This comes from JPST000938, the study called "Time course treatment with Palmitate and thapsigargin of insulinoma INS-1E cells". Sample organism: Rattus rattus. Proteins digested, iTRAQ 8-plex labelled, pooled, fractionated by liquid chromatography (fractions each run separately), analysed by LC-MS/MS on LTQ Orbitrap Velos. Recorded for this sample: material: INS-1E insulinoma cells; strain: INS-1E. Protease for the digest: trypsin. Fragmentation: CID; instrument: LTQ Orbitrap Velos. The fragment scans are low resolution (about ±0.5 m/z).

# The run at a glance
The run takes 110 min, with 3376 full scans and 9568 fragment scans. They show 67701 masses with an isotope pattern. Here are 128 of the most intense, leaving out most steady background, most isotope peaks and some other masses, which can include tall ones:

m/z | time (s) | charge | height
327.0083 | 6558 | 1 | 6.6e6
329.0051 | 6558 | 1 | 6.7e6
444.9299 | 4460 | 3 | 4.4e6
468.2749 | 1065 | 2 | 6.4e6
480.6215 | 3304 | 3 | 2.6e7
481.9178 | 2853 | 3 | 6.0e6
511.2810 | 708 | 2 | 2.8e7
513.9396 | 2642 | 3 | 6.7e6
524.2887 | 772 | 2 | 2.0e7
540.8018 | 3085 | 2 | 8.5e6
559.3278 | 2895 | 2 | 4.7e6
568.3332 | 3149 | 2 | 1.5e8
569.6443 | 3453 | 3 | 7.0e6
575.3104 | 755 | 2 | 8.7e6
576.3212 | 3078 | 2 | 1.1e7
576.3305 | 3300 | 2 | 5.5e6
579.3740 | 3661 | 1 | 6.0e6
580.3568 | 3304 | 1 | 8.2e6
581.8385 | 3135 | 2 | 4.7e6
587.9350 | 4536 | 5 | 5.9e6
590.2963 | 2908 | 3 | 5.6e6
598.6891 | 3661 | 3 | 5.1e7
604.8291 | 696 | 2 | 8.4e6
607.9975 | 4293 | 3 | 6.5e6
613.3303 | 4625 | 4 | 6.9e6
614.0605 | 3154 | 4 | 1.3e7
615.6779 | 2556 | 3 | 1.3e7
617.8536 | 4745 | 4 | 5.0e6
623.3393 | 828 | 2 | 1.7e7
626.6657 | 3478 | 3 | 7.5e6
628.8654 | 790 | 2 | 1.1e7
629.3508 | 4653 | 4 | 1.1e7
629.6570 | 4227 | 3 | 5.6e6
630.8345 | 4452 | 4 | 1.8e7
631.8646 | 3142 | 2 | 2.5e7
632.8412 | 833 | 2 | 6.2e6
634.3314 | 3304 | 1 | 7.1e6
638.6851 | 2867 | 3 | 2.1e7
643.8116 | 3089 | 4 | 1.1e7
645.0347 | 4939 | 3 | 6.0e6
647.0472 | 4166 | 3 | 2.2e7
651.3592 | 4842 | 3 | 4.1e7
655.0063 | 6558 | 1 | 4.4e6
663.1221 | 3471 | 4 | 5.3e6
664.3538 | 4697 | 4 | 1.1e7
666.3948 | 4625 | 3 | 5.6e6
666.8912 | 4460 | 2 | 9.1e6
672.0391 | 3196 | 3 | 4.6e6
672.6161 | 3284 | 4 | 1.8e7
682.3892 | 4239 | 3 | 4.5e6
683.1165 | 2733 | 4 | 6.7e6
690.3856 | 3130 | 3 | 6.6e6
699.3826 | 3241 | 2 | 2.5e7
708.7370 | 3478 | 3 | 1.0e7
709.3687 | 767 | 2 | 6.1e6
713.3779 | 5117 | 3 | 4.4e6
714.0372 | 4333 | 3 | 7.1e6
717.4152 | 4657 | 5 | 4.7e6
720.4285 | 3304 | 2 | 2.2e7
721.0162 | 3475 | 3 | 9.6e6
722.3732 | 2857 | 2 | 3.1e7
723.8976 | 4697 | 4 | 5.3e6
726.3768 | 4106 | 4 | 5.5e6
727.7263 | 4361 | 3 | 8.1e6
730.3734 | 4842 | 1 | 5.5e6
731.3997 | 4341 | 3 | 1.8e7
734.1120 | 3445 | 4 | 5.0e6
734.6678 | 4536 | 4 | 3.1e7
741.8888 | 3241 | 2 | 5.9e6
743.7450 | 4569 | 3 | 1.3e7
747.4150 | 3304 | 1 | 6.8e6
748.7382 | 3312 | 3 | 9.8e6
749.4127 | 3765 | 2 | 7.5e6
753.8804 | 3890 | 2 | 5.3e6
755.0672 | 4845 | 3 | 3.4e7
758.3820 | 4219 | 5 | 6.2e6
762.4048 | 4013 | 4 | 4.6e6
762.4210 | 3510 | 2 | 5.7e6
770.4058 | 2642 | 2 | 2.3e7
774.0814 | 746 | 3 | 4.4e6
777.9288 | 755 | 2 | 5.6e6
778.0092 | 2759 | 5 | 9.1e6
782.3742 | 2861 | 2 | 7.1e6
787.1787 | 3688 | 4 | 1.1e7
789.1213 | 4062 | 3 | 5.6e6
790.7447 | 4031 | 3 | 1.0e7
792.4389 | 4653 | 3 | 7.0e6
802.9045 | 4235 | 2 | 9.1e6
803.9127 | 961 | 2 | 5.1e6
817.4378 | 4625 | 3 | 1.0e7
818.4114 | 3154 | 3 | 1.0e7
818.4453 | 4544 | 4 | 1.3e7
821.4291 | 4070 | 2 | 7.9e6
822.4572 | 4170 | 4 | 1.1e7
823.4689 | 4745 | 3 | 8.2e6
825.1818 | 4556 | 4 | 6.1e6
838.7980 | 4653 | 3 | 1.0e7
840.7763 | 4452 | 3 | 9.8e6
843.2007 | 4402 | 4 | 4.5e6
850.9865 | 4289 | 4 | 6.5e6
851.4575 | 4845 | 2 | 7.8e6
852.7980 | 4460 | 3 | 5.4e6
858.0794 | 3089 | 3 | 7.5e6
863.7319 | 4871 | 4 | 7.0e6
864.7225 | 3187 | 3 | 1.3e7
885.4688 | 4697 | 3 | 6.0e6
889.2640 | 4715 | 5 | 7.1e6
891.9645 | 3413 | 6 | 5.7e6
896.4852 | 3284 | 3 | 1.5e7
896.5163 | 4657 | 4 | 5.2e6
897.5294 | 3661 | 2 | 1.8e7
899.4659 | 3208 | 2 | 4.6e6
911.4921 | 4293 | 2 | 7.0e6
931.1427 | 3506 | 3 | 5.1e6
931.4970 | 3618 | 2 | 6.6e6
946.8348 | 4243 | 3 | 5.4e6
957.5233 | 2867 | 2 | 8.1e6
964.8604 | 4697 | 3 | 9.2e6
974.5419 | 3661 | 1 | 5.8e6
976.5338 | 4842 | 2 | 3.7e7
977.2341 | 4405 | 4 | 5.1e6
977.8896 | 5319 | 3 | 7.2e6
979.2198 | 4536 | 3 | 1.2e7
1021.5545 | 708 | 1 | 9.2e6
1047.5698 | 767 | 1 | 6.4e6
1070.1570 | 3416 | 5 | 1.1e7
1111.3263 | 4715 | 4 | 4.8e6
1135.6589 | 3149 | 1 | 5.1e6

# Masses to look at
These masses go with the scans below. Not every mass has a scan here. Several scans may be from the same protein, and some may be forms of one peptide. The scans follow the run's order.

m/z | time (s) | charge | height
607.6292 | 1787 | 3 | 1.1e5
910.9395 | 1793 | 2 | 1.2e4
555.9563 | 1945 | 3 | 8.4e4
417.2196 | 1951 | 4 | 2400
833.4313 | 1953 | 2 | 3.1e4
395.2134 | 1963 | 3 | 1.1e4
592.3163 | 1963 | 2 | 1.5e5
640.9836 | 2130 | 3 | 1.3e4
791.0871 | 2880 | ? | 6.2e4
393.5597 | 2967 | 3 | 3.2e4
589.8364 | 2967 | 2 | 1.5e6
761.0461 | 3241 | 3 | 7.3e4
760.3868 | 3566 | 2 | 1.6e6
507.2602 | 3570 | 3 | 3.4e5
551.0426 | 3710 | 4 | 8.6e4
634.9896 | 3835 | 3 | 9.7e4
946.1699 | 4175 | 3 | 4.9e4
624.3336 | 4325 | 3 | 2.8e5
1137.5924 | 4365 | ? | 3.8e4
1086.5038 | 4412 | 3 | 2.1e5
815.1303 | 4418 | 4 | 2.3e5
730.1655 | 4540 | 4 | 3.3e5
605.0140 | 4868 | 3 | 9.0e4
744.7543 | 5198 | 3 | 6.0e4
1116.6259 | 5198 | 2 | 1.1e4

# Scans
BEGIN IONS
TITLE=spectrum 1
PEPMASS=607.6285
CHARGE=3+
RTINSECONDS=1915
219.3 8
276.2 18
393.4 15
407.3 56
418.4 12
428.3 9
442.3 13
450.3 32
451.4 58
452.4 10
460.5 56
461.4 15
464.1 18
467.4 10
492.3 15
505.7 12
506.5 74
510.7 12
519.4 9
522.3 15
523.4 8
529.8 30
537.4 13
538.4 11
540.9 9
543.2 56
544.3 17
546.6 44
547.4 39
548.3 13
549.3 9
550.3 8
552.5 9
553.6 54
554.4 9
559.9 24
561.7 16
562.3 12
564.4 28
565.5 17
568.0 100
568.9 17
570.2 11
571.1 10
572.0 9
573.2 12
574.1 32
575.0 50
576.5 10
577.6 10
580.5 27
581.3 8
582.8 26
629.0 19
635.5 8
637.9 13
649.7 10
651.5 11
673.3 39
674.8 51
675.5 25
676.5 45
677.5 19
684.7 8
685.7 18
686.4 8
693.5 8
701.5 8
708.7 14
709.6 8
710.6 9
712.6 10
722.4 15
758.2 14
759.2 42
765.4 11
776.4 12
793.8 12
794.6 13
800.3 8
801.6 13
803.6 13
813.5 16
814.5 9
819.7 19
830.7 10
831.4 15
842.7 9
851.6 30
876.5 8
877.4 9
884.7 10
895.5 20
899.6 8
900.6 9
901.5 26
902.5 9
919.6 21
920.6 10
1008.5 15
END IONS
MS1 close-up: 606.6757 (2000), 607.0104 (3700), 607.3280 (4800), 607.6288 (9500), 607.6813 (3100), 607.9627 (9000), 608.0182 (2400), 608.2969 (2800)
Interpreted peaks:
- b12^3, 568.0
- b4^2, 407.3
- b3, 676.5
- b2, 547.4
- b11^3, 529.8
- b12^2, 851.6
- b3 13C, 677.5
- b4, 813.5
- b6^2, 492.3
- y9, 1008.5
- b9^2, 708.7
- b2 13C, 548.3
- y11^2, 637.9
- y10^2, 573.2
- b1, 418.4
- b10^2, 765.4
- b4 13C, 814.5
- a2, 519.4
- y12-18^2, 693.5
Best candidate: (+304.21)-LEEHLGRM(+15.99)ENGDT (confidence 0.99)

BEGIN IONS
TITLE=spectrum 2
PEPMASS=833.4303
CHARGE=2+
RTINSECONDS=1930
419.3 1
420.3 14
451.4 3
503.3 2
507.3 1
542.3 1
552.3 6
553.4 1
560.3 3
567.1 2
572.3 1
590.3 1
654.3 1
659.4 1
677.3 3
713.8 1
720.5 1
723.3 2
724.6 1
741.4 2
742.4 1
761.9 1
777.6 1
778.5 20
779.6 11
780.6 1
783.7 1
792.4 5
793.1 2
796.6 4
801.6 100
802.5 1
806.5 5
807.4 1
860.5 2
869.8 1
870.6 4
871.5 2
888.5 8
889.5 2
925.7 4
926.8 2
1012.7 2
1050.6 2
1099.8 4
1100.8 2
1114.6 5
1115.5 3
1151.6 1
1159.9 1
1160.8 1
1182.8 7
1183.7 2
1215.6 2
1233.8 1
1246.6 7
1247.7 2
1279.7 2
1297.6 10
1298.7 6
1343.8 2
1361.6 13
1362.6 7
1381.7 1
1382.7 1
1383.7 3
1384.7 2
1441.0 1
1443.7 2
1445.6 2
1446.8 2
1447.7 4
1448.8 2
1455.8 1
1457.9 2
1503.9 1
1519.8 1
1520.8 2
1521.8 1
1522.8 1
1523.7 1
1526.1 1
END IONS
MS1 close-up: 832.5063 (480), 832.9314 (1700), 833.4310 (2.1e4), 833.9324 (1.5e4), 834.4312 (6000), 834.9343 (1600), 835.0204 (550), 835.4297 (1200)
Interpreted peaks:
- y4, 778.5
- b1, 420.3
- y4 13C, 779.6
- b5, 888.5
- y8, 1246.6
- y2, 552.3
- b7, 1114.6
- y7, 1099.8
- b5-18, 870.6
- y5, 925.7
- y1, 451.4
- b7 13C, 1115.5
- b5-18 13C, 871.5
- b5 13C, 889.5
- b4-18, 723.3
- a5, 860.5
- y8 13C, 1247.7
- b8, 1215.6
- y5 13C, 926.8
- y7 13C, 1100.8
- y2 13C, 553.4
Best candidate: (+304.21)-DM(+15.99)SSFPETK(+304.21) (confidence 0.99)

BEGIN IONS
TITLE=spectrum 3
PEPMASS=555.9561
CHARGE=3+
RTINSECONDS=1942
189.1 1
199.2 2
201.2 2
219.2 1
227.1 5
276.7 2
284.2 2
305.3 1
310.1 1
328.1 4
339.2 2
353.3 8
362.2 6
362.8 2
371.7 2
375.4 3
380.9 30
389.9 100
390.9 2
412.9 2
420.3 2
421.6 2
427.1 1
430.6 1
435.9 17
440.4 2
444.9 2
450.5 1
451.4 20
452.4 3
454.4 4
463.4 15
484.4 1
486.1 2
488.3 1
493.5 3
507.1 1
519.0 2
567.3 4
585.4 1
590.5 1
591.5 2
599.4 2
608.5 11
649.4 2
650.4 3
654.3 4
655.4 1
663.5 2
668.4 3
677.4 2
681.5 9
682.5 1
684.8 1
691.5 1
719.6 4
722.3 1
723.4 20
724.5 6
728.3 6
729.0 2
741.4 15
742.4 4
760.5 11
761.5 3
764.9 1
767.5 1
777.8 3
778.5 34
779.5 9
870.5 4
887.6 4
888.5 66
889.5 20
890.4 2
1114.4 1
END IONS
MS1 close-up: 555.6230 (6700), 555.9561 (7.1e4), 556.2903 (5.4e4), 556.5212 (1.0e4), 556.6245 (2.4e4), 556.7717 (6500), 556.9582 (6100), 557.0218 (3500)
Same neutral mass as scan 2, in a different charge state and at about the same time. Shared peaks include scan 2's b5, y1 and y4.
Interpreted peaks:
- y4^2, 389.9
- b5, 888.5
- y4, 778.5
- y4-18^2, 380.9
- y1, 451.4
- b5 13C, 889.5
- b4-18, 723.4
- b5-18^2, 435.9
- b4, 741.4
- y5^2, 463.4
- y4-18, 760.5
- b8^2, 608.5
- y3, 681.5
- y4 13C, 779.5
- b4-18 13C, 724.5
- b4-18^2, 362.2
- b4 13C, 742.4
- b2, 567.3
- y5-18^2, 454.4
- b3, 654.3
- b5-18, 870.5
- b6^2, 493.5
- y1 13C, 452.4
- b5^2, 444.9
- y3 13C, 682.5
- b3 13C, 655.4
Best candidate: (+304.21)-DM(+15.99)SSFPETK(+304.21) (confidence 0.99)

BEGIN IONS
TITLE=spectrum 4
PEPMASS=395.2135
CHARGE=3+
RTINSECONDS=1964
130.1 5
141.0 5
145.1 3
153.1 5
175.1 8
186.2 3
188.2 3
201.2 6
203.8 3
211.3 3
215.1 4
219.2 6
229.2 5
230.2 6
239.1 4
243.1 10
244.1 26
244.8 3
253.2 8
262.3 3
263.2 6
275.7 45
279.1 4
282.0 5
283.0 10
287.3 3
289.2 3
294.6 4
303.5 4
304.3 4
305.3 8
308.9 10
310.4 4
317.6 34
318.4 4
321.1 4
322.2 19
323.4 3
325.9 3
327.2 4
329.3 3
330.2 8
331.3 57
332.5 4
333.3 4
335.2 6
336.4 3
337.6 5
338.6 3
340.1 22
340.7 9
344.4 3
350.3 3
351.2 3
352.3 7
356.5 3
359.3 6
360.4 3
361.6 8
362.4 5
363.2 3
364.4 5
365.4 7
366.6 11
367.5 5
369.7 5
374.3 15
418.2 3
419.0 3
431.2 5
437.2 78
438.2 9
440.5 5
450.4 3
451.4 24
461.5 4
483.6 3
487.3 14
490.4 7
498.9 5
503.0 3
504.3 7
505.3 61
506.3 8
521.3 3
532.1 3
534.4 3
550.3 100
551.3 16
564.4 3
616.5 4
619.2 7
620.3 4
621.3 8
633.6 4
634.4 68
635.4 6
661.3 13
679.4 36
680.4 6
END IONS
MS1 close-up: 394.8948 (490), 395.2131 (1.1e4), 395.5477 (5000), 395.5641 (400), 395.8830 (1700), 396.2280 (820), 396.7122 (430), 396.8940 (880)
Interpreted peaks:
- y4, 550.3
- y3, 437.2
- b3, 634.4
- b6^2 or b2, 505.3
- y4^2, 275.7
- y5, 679.4
- y5^2, 340.1
- y2, 322.2
- y4 13C, 551.3
- b4^2, 374.3
- b2-18, 487.3
- y5-18, 661.3
- y3 13C, 438.2
- y5 13C, 680.4
- b3 13C, 635.4
Best candidate: (+304.21)-SIELDM(+15.99)R (confidence 0.95)

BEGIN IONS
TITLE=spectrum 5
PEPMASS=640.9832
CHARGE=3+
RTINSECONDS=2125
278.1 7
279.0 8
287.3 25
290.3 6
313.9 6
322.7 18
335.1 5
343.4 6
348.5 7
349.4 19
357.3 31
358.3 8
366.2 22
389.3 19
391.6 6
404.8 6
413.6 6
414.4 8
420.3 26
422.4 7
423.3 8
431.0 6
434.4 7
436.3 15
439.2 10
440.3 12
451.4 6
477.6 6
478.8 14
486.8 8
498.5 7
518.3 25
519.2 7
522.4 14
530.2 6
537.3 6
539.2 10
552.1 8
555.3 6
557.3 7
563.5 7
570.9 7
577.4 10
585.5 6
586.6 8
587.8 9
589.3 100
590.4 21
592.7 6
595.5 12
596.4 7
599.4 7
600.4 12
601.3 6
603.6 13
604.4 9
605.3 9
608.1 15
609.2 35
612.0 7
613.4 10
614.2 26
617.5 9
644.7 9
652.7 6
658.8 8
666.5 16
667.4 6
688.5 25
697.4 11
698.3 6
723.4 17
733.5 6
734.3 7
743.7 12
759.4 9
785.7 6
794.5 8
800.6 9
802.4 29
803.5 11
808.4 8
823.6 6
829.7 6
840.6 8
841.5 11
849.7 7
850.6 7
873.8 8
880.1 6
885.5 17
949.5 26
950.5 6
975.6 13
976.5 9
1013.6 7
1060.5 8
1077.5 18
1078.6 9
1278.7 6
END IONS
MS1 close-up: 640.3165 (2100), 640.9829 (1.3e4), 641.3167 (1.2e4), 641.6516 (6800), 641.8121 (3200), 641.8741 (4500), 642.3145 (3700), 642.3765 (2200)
Interpreted peaks:
- y5, 589.3
- b4-18^2, 357.3
- y7, 802.4
- b1, 420.3
- y8, 949.5
- y6, 688.5
- b2^2, 287.3
- y4, 518.3
- b4^2, 366.2
- y5 13C, 590.4
- y3, 389.3
- b3^2, 322.7
- y9, 1077.5
- y7 13C, 803.5
- y9^2, 539.2
- y9 13C, 1078.6
- b8^2, 617.5
- y9-17, 1060.5
- b6^2, 486.8
- y4 13C, 519.2
- b2-18, 555.3
- y2, 290.3
- y8 13C, 950.5
Best candidate: (+304.21)-DH(+15.99)ASIQM(+15.99)NVAEVDR (confidence 0.65)

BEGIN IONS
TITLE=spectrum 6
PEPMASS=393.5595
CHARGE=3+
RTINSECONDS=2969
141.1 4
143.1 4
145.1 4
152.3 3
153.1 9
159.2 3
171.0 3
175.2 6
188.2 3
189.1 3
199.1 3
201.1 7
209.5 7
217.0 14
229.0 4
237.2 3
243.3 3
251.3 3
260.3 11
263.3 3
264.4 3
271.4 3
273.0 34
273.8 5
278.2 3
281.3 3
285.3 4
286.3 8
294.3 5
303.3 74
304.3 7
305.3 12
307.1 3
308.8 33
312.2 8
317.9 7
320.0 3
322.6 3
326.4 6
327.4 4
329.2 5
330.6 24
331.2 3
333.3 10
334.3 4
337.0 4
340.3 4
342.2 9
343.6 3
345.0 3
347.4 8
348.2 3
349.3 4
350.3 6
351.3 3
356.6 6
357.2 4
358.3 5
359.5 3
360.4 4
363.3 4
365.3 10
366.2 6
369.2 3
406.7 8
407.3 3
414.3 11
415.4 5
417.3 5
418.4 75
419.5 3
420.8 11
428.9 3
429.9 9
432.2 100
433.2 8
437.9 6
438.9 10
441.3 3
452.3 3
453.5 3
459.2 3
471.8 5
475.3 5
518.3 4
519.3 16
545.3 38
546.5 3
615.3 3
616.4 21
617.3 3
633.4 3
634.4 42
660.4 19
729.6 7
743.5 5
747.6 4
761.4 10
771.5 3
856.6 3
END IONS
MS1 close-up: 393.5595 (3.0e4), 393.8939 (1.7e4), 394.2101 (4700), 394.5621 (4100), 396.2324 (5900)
Interpreted peaks:
- y3, 432.2
- b1, 418.4
- y2, 303.3
- b3, 634.4
- y4, 545.3
- y4^2, 273.0
- y5^2, 330.6
- b3-18, 616.4
- y5, 660.4
- b2, 519.3
- y3^2, 217.0
- y3-18, 414.3
- b2^2, 260.3
- y6, 761.4
- b5^2, 438.9
- b4-18^2, 365.3
- b5-18^2, 429.9
- y3 13C, 433.2
- y1, 175.2
- b1 13C, 419.5
- y4 13C, 546.5
- b3-18 13C, 617.3
Best candidate: (+304.21)-LTDLEQR (confidence 0.99)

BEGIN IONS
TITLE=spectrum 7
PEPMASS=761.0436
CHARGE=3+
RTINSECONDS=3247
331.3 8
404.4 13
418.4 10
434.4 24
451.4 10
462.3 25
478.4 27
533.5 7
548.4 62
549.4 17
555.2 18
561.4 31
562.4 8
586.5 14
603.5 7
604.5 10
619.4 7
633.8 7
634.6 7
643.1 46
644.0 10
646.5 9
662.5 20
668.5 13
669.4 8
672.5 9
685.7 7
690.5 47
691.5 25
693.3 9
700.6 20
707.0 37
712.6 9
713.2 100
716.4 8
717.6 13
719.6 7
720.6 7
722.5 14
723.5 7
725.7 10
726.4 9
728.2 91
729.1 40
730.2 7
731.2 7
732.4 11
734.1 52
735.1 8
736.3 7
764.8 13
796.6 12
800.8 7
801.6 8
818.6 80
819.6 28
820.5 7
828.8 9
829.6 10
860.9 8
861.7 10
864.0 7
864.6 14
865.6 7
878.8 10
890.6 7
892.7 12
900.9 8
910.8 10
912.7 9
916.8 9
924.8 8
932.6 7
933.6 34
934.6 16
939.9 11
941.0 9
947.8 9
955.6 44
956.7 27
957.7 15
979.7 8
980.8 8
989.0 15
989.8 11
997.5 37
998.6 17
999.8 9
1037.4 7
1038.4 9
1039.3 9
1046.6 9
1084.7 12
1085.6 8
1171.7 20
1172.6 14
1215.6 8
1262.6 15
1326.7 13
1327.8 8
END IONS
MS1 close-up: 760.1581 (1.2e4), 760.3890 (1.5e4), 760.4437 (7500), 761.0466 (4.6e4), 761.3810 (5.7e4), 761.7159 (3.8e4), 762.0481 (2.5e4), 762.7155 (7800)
Interpreted peaks:
- y7, 818.6
- y6, 690.5
- y11^2, 643.1
- y8, 955.6
- b15^2 or b6, 997.5
- y5, 561.4
- y7 13C, 819.6
- y8^2, 478.4
- y8 13C, 956.7
- y6 13C, 691.5
- y4, 462.3
- b1, 434.4
- y12^2, 700.6
- y10, 1171.7
- y10 13C, 1172.6
- y10^2, 586.5
- b9, 1326.7
- b3, 668.5
- y9, 1084.7
- b11^2, 796.6
- b10^2, 732.4
- b13^2, 910.8
- y9 13C, 1085.6
- b9 13C, 1327.8
- y5 13C, 562.4
- b12^2, 860.9
- y16^2, 924.8
Best candidate: (+304.21)-ESM(+15.99)LTDLSEHQEVSSIR (confidence 0.99)

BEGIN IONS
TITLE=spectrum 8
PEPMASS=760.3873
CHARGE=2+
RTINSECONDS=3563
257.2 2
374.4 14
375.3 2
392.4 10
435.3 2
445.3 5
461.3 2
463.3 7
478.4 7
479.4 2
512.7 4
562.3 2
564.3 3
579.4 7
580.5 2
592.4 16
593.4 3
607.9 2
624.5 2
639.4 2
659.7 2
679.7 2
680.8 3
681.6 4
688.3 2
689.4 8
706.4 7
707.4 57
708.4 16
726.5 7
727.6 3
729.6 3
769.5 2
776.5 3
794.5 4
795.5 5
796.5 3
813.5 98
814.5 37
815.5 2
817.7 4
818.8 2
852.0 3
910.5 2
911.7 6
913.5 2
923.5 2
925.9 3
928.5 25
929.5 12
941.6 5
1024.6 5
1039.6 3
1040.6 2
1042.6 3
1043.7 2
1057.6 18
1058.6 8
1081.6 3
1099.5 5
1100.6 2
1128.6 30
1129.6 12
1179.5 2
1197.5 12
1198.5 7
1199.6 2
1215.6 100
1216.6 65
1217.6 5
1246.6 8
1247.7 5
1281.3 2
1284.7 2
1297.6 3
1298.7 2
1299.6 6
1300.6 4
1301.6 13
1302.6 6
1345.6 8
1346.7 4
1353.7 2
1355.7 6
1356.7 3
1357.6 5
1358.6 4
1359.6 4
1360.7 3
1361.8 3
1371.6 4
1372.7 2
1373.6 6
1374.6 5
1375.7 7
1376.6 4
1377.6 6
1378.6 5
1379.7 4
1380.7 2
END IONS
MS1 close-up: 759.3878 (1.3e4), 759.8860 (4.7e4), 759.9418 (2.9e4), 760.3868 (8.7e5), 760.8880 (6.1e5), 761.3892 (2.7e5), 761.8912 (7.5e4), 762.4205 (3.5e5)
Interpreted peaks:
- y7, 813.5
- b4, 707.4
- y7 13C, 814.5
- y10, 1128.6
- y8, 928.5
- y9, 1057.6
- b3, 592.4
- y10 13C, 1129.6
- y8 13C, 929.5
- b1, 392.4
- b10, 1345.6
- b4-18, 689.4
- y9 13C, 1058.6
- b9, 1246.6
- b2, 463.3
- y5, 579.4
- y6, 726.5
- y4, 478.4
- y7-18, 795.5
- b8, 1099.5
- b7-18, 1024.6
- b2-18, 445.3
- b9 13C, 1247.7
- b6, 941.6
- b5, 794.5
- b10 13C, 1346.7
- b7, 1042.6
- y6 13C, 727.6
- y9-18, 1039.6
- b3 13C, 593.4
- b8-18, 1081.6
- a3, 564.3
- b5-18, 776.5
- b6-18, 923.5
- y5 13C, 580.5
- a2, 435.3
- a6, 913.5
- b8 13C, 1100.6
- y5-17, 562.3
- y4 13C, 479.4
- y8-18, 910.5
- y4-17, 461.3
- b7 13C, 1043.7
- y2-17, 257.2
Best candidate: (+304.21)-SAEDSFTGFVR (confidence 0.99)

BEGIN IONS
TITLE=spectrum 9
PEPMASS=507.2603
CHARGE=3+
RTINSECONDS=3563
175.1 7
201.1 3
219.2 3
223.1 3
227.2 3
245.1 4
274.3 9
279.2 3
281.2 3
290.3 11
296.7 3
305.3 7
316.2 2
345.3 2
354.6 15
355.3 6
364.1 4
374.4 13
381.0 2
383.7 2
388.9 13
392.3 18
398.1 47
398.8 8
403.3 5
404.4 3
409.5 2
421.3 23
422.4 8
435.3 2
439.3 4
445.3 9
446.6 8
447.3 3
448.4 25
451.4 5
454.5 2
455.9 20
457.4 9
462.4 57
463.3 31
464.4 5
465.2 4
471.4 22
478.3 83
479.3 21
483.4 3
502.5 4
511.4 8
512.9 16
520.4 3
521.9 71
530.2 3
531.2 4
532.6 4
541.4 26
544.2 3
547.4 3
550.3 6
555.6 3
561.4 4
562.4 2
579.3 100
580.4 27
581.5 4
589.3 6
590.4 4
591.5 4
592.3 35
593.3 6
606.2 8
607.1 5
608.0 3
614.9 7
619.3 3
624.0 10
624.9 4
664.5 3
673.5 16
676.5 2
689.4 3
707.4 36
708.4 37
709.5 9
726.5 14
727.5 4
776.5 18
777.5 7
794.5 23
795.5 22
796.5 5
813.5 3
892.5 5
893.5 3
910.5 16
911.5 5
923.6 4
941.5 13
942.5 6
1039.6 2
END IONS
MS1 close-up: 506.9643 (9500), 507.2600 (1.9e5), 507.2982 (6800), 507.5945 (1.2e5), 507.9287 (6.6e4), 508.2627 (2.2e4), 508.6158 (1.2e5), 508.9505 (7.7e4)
The same neutral mass as scan 8, at another charge and at about the same time. Recurring here: scan 8's b3, b4, b5, b6, y4, y5, y6 and y7.
Interpreted peaks:
- y5, 579.3
- y4, 478.3
- b7^2, 521.9
- b6-18^2, 462.4
- b5^2, 398.1
- b4, 707.4
- b3, 592.3
- y5 13C, 580.4
- b8-18^2, 541.4
- y3, 421.3
- b5, 794.5
- b6^2, 471.4
- y4 13C, 479.3
- y8-18^2, 455.9
- b1, 392.3
- b5-18, 776.5
- b10^2, 673.5
- y8-18, 910.5
- b7-18^2, 512.9
- y6, 726.5
- b6, 941.5
- b5-18^2, 388.9
- y5^2, 290.3
- b9^2, 624.0
- y2, 274.3
- b2-18, 445.3
- y3 13C, 422.4
- b5-18 13C, 777.5
- b6 13C, 942.5
- b8^2, 550.3
- b3 13C, 593.3
- y3-18, 403.3
- y8-18 13C, 911.5
- y6 13C, 727.5
- b4-18, 689.4
- y7, 813.5
- a2, 435.3
Best candidate: (+304.21)-SAEDSFTGFVR (confidence 0.99)

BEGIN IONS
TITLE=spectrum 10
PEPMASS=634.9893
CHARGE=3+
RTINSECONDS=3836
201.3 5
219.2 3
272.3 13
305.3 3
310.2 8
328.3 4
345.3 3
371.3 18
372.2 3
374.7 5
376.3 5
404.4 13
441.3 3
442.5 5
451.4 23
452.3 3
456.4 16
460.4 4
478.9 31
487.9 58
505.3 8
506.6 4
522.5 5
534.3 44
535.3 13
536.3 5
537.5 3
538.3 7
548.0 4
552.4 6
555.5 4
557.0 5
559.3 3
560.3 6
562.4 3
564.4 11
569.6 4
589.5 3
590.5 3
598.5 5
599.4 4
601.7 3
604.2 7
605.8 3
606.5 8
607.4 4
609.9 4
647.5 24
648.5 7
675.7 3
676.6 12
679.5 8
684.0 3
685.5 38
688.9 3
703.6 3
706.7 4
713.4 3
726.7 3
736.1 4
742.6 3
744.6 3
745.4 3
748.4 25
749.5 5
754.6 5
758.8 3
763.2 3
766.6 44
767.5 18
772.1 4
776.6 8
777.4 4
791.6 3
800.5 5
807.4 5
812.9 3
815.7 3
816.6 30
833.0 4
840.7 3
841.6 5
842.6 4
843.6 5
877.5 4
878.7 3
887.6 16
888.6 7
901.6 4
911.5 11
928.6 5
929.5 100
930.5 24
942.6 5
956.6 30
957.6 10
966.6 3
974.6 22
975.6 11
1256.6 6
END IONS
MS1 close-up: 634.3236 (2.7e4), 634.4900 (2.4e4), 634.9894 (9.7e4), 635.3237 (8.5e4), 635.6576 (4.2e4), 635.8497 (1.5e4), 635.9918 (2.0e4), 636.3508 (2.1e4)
Interpreted peaks:
- b5, 929.5
- y8^2, 487.9
- y4, 534.3
- b4 or b10^2, 766.6
- b9^2, 685.5
- y8-18^2, 478.9
- b11^2, 816.6
- b4-18, 748.4
- b5 13C, 930.5
- y5, 647.5
- y8, 974.6
- y3, 371.3
- y4 13C, 535.3
- y2, 272.3
- b1, 404.4
- b9-18^2, 676.6
- b5-18, 911.5
- b2, 564.4
- y8 13C, 975.6
- b3, 679.5
- y6, 776.6
- y5 13C, 648.5
- b8, 1256.6
- a1, 376.3
- b4-18 13C, 749.5
- y7, 877.5
- y6 13C, 777.4
- y3 13C, 372.2
Best candidate: (+304.21)-VC(+57.02)DSYPTELYVPR (confidence 0.99)

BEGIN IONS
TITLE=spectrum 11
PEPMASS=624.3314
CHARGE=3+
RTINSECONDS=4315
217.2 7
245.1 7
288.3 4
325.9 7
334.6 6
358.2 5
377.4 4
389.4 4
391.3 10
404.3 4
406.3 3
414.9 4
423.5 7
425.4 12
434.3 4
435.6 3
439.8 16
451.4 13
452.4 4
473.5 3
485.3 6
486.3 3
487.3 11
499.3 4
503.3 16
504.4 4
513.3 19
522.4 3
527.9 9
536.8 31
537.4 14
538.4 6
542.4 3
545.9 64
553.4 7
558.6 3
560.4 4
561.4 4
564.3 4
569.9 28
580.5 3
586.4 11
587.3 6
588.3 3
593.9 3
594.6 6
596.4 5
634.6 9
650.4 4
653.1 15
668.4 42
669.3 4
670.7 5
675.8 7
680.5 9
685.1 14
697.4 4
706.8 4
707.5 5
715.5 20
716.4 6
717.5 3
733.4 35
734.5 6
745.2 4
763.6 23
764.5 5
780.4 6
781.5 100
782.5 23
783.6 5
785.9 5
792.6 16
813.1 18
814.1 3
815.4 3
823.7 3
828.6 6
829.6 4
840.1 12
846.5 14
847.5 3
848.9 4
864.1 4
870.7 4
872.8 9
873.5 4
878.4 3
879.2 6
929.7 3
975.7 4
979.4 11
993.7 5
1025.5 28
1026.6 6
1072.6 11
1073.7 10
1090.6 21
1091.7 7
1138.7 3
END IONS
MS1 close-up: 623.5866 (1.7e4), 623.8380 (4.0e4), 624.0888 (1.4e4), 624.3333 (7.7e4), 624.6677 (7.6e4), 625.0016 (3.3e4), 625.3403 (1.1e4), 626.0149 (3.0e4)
Interpreted peaks:
- b4, 781.5
- y9^2, 545.9
- b3, 668.4
- y6 or y12^2, 733.4
- y9-18^2, 536.8
- b6, 1025.5
- b7^2, 569.9
- b4 13C, 782.5
- y9, 1090.6
- b6^2, 513.3
- b5^2, 439.8
- b11^2, 792.6
- y4, 503.3
- y7, 846.5
- b9^2, 685.1
- b12-18^2, 840.1
- y5-18, 586.4
- b4^2, 391.3
- b8^2, 634.6
- y9 13C, 1091.7
- b6 13C, 1026.6
- y4-18, 485.3
- y8, 993.7
- y3, 389.4
- y2, 288.3
- b3 13C, 669.3
- b3-18, 650.4
- y7 13C, 847.5
- b1, 406.3
- b7, 1138.7
- b5, 878.4
Best candidate: (+304.21)-TM(+15.99)DLPFLETNTLR (confidence 0.99)

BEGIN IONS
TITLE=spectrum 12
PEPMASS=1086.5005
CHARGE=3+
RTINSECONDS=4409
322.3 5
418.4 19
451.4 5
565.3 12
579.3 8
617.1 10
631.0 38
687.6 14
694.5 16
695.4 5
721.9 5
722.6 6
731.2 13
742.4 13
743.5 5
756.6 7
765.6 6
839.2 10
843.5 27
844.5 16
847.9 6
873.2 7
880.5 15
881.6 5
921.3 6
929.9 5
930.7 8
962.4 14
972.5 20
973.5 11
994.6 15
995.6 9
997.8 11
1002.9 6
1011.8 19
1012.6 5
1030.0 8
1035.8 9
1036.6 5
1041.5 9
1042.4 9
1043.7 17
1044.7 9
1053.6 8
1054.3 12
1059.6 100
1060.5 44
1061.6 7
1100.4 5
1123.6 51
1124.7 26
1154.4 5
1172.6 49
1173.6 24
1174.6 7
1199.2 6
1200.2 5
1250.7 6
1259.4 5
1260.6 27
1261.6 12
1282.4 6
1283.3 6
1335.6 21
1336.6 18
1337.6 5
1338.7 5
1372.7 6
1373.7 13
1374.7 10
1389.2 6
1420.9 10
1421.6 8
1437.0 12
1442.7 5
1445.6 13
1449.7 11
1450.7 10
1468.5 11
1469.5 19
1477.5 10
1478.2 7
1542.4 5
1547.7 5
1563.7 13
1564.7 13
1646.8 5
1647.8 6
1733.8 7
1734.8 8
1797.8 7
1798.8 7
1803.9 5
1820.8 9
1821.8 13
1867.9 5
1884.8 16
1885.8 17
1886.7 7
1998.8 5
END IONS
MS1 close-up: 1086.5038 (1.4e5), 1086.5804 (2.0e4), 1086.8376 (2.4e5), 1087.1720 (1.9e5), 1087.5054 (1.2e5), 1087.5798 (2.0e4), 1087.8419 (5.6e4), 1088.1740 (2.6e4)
Interpreted peaks:
- y8, 1059.6
- b7, 1123.6
- y9, 1172.6
- y8 13C, 1060.5
- b8^2, 631.0
- b8, 1260.6
- y6, 843.5
- b7 13C, 1124.7
- y9 13C, 1173.6
- y10, 1335.6
- y7, 972.5
- b1, 418.4
- y10 13C, 1336.6
- b15^2, 1043.7
- y15 13C, 1885.8
- y6 13C, 844.5
- b3, 694.5
- y15, 1884.8
- b6, 994.6
- b5, 880.5
- b9^2, 687.6
- b14^2, 962.4
- y5, 742.4
- y12 13C, 1564.7
- y12, 1563.7
- b10^2, 731.2
- b9, 1373.7
- b8 13C, 1261.6
- b2, 565.3
- y7 13C, 973.5
- y11, 1449.7
- b9 13C, 1374.7
- y11 13C, 1450.7
- y23^2, 1420.9
- y8-17, 1042.4
- b6 13C, 995.6
- y8-18, 1041.5
- y4, 579.3
- y14 13C, 1798.8
- y14, 1797.8
- b12^2, 847.9
- b18-18^2, 1199.2
- y15-17, 1867.9
- b5 13C, 881.6
- b23^2, 1542.4
- b11, 1547.7
- b10-18, 1442.7
- y3, 451.4
- y2, 322.3
- b3 13C, 695.4
- b16^2, 1100.4
- y5 13C, 743.5
Best candidate: (+304.21)-LFEGENEHLSSM(+15.99)NNYLSETYQEFR (confidence 0.99)

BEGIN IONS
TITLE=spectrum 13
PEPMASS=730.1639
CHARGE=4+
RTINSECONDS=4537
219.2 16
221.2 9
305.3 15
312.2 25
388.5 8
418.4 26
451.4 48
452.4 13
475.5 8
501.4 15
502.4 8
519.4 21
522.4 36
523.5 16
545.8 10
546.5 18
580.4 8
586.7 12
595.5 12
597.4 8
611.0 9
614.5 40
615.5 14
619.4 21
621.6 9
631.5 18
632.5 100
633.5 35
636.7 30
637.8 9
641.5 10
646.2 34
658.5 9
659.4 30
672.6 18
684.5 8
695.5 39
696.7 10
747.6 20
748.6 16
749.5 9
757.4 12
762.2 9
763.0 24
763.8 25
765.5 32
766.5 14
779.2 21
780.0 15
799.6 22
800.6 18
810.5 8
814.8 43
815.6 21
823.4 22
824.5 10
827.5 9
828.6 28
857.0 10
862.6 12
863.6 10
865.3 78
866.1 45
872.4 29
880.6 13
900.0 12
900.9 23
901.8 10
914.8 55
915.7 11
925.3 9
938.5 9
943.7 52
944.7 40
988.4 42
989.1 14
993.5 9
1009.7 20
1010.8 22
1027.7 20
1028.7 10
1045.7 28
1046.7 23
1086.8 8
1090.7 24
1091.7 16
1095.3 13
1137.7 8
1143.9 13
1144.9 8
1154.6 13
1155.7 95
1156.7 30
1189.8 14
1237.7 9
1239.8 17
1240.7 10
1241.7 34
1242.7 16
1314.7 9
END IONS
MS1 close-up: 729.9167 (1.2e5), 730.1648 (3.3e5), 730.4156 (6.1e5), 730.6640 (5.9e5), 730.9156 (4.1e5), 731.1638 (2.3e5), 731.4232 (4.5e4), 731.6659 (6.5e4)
Interpreted peaks: none
Best candidate: unidentified

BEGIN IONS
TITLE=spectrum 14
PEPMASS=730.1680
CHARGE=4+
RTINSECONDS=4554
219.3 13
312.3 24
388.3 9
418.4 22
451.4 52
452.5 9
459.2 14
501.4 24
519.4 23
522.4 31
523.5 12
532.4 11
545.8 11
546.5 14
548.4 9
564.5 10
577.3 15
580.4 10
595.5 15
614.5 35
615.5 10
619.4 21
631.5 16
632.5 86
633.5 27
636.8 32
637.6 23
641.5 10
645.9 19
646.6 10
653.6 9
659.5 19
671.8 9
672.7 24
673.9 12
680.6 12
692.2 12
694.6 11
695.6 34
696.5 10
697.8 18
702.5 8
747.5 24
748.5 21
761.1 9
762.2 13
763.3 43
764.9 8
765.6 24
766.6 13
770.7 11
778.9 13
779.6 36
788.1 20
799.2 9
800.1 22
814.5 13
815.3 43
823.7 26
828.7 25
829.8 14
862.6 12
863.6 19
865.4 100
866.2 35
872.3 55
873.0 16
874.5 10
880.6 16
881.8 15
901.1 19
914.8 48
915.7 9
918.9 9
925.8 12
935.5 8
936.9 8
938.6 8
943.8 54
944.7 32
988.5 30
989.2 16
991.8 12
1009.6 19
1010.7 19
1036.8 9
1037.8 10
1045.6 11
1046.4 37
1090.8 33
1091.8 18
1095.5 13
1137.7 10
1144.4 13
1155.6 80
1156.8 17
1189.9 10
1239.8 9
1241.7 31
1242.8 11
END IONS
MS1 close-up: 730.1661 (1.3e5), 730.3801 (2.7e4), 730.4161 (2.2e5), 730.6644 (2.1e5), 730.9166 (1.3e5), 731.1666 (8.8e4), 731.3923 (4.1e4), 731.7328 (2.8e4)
Interpreted peaks:
- y10^2, 865.4
- b3, 632.5
- b6, 943.8
- y1, 451.4
- y11^2, 914.8
- b3-18, 614.5
- b7, 1090.8
- b6 13C, 944.7
- y2, 522.4
- y12^2, 988.5
- b3 13C, 633.5
- b5, 828.7
- y4, 765.6
- y4-18, 747.5
- b2, 519.4
- b1, 418.4
- y6, 1009.6
- b9^2, 645.9
- b7 13C, 1091.8
- b5 13C, 829.8
- y4 13C, 766.6
- y14^2, 1095.5
- y9^2, 814.5
- y2 13C, 523.5
- y5, 862.6
- b3-18 13C, 615.5
- b8 or b16-18^2, 1189.9
- y1 13C, 452.5
Best candidate: (+304.21)-ITLPVDFVTADK(+304.21)FD(-18.01)ENAK(+304.21) (confidence 0.45); (+304.21)-ITLPVDFVTAD(-18.01)K(+304.21)FDENAK(+304.21) (confidence 0.25); (+304.21)-ITLPVDFVTADK(+304.21)FDE(-18.01)NAK(+304.21) (confidence 0.05)
The site of the modification is ambiguous.

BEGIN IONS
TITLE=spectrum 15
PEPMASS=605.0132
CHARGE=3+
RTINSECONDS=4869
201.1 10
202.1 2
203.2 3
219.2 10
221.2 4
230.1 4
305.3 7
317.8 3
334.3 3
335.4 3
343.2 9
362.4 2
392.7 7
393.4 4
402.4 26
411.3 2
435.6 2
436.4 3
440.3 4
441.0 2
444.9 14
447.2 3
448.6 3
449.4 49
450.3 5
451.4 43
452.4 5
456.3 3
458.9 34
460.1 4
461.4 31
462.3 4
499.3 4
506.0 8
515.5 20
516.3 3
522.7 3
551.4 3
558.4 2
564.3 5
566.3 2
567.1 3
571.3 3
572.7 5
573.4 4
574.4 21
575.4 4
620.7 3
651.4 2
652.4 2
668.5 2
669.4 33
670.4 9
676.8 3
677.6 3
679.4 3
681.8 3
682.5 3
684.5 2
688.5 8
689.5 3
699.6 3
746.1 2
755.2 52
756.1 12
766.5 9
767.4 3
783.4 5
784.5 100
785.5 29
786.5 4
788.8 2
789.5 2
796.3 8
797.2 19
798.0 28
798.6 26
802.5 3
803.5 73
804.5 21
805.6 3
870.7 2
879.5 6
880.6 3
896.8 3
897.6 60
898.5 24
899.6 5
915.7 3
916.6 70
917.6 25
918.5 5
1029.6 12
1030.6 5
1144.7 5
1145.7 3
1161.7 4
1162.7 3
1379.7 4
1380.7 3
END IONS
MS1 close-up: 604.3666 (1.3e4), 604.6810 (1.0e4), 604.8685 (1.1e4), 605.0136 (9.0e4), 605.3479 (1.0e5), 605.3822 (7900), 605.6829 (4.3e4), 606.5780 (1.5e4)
Interpreted peaks:
- y3, 784.5
- b5, 803.5
- b6, 916.6
- y4, 897.6
- y4^2, 449.4
- y1, 451.4
- b6^2, 458.9
- y2, 669.4
- b2, 461.4
- y3 13C, 785.5
- b5^2, 402.4
- b6 13C, 917.6
- y4 13C, 898.5
- b3, 574.4
- b5 13C, 804.5
- b7^2, 515.5
- b7, 1029.6
- y3-18, 766.5
- y2 13C, 670.4
- y5^2, 506.0
- b4, 688.5
- y4-18, 879.5
- y1 13C, 452.4
- b7 13C, 1030.6
- b8, 1144.7
- b3 13C, 575.4
- b2 13C, 462.3
- b8 13C, 1145.7
- b4 13C, 689.5
- a1, 334.3
- b1, 362.4
- y2-17, 652.4
- y2-18, 651.4
Best candidate: (+304.21)-GVINDILDW(+31.99)K(+304.21) (confidence 0.90)

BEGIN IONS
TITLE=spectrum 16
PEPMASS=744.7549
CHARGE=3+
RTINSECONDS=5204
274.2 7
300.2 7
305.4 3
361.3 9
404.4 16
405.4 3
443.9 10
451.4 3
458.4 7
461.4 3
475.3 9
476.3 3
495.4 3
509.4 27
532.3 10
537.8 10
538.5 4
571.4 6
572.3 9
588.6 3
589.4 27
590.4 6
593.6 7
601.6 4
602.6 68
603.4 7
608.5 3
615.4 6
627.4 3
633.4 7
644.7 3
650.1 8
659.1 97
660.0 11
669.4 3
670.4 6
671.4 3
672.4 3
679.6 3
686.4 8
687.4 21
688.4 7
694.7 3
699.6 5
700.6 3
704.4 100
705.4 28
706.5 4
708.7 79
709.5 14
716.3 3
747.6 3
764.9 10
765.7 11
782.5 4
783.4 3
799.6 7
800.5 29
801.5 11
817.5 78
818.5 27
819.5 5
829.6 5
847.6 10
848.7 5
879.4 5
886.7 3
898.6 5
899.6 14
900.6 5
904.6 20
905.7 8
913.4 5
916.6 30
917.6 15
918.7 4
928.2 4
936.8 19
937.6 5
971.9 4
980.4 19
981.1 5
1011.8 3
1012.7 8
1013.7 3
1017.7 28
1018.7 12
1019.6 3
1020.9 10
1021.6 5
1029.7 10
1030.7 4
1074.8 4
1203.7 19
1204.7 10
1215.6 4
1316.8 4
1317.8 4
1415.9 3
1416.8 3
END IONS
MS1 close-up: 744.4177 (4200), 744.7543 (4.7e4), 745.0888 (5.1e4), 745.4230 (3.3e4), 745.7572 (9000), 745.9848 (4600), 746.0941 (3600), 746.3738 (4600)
Interpreted peaks:
- y6, 704.4
- b11^2, 659.1
- b12^2, 708.7
- y7, 817.5
- b10^2, 602.6
- y8, 916.6
- y15^2 or y7-17, 800.5
- y6 13C, 705.4
- b8, 1017.7
- b8^2, 509.4
- y7 13C, 818.5
- y5, 589.4
- y6-17, 687.4
- b7, 904.6
- b16^2, 936.8
- b10, 1203.7
- b17^2, 980.4
- b1, 404.4
- y8 13C, 917.6
- y8-17, 899.6
- b8 13C, 1018.7
- b18-18^2, 1020.9
- b9^2, 537.8
- b10 13C, 1204.7
- b6, 847.6
- b3, 532.3
- b13^2, 764.9
- b18^2 or y9, 1029.7
- y4, 475.3
- y3, 361.3
- y5-17, 572.3
- b11-18^2, 650.1
- y6-18, 686.4
- b7 13C, 905.7
- y7-18, 799.6
- y6-17 13C, 688.4
- b4, 633.4
- y2, 274.2
- y5 13C, 590.4
- b6 13C, 848.7
- y8-17 13C, 900.6
- b6-18, 829.6
- y8-18, 898.6
- b9, 1074.8
- b11, 1316.8
- b11 13C, 1317.8
- y11, 1215.6
- b12, 1415.9
- y11^2, 608.5
- b2, 461.4
- b1 13C, 405.4
- y4 13C, 476.3
- b12 13C, 1416.8
Best candidate: (+304.21)-VGATLTGIGELVLDNNSVR (confidence 0.99)

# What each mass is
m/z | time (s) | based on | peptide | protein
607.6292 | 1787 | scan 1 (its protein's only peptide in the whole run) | (+304.21)-LEEHLGRM(+15.99)ENGDT | Coro1b (rests on one peptide)
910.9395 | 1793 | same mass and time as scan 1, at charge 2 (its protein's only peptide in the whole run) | (+304.21)-LEEHLGRM(+15.99)ENGDT | Coro1b (rests on one peptide)
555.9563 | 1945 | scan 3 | (+304.21)-DM(+15.99)SSFPETK(+304.21) | Plcg1
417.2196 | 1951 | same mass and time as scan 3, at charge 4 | (+304.21)-DM(+15.99)SSFPETK(+304.21) | Plcg1
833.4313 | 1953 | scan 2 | (+304.21)-DM(+15.99)SSFPETK(+304.21) | Plcg1
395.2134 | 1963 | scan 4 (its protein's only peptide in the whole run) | (+304.21)-SIELDM(+15.99)R | Bloc1s1 (rests on one peptide)
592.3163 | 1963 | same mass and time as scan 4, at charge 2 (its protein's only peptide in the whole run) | (+304.21)-SIELDM(+15.99)R | Bloc1s1 (rests on one peptide)
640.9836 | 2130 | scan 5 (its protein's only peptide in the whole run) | (+304.21)-DH(+15.99)ASIQM(+15.99)NVAEVDR (uncertain) | Rps21, if the peptide is right (rests on one peptide)
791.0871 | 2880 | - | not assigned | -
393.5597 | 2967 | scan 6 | (+304.21)-LTDLEQR | a variant or close relative of Plcg1
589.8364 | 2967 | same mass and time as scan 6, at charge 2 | (+304.21)-LTDLEQR | a variant or close relative of Plcg1
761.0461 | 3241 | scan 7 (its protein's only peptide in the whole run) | (+304.21)-ESM(+15.99)LTDLSEHQEVSSIR | Dlc1 (rests on one peptide)
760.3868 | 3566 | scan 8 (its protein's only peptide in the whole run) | (+304.21)-SAEDSFTGFVR | Llgl2 (rests on one peptide)
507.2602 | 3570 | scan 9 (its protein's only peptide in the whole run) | (+304.21)-SAEDSFTGFVR | Llgl2 (rests on one peptide)
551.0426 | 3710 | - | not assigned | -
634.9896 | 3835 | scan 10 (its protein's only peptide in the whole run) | (+304.21)-VC(+57.02)DSYPTELYVPR | Mtmr7 (rests on one peptide)
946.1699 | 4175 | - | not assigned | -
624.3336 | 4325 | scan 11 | (+304.21)-TM(+15.99)DLPFLETNTLR | Plcg1
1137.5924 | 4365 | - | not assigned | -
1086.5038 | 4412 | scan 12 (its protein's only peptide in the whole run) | (+304.21)-LFEGENEHLSSM(+15.99)NNYLSETYQEFR | Iqgap2 (rests on one peptide)
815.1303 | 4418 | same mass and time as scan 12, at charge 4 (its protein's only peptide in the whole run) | (+304.21)-LFEGENEHLSSM(+15.99)NNYLSETYQEFR | Iqgap2 (rests on one peptide)
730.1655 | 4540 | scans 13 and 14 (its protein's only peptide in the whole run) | (+304.21)-ITLPVDFVTADK(+304.21)FD(-18.01)ENAK(+304.21) (only a guess) | Pgk1, if the peptide is right (rests on one peptide)
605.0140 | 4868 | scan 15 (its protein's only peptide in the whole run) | (+304.21)-GVINDILDW(+31.99)K(+304.21) | Acaca (rests on one peptide)
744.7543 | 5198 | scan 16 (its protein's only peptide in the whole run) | (+304.21)-VGATLTGIGELVLDNNSVR | Mul1 (rests on one peptide)
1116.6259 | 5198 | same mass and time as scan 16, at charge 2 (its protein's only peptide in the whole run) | (+304.21)-VGATLTGIGELVLDNNSVR | Mul1 (rests on one peptide)

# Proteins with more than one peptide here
- Scans 2, 3, 6 and 11: 3 peptides of 1-phosphatidylinositol 4,5-bisphosphate phosphodiesterase gamma-1 (Plcg1, P10686, Rattus norvegicus) or of its close relatives.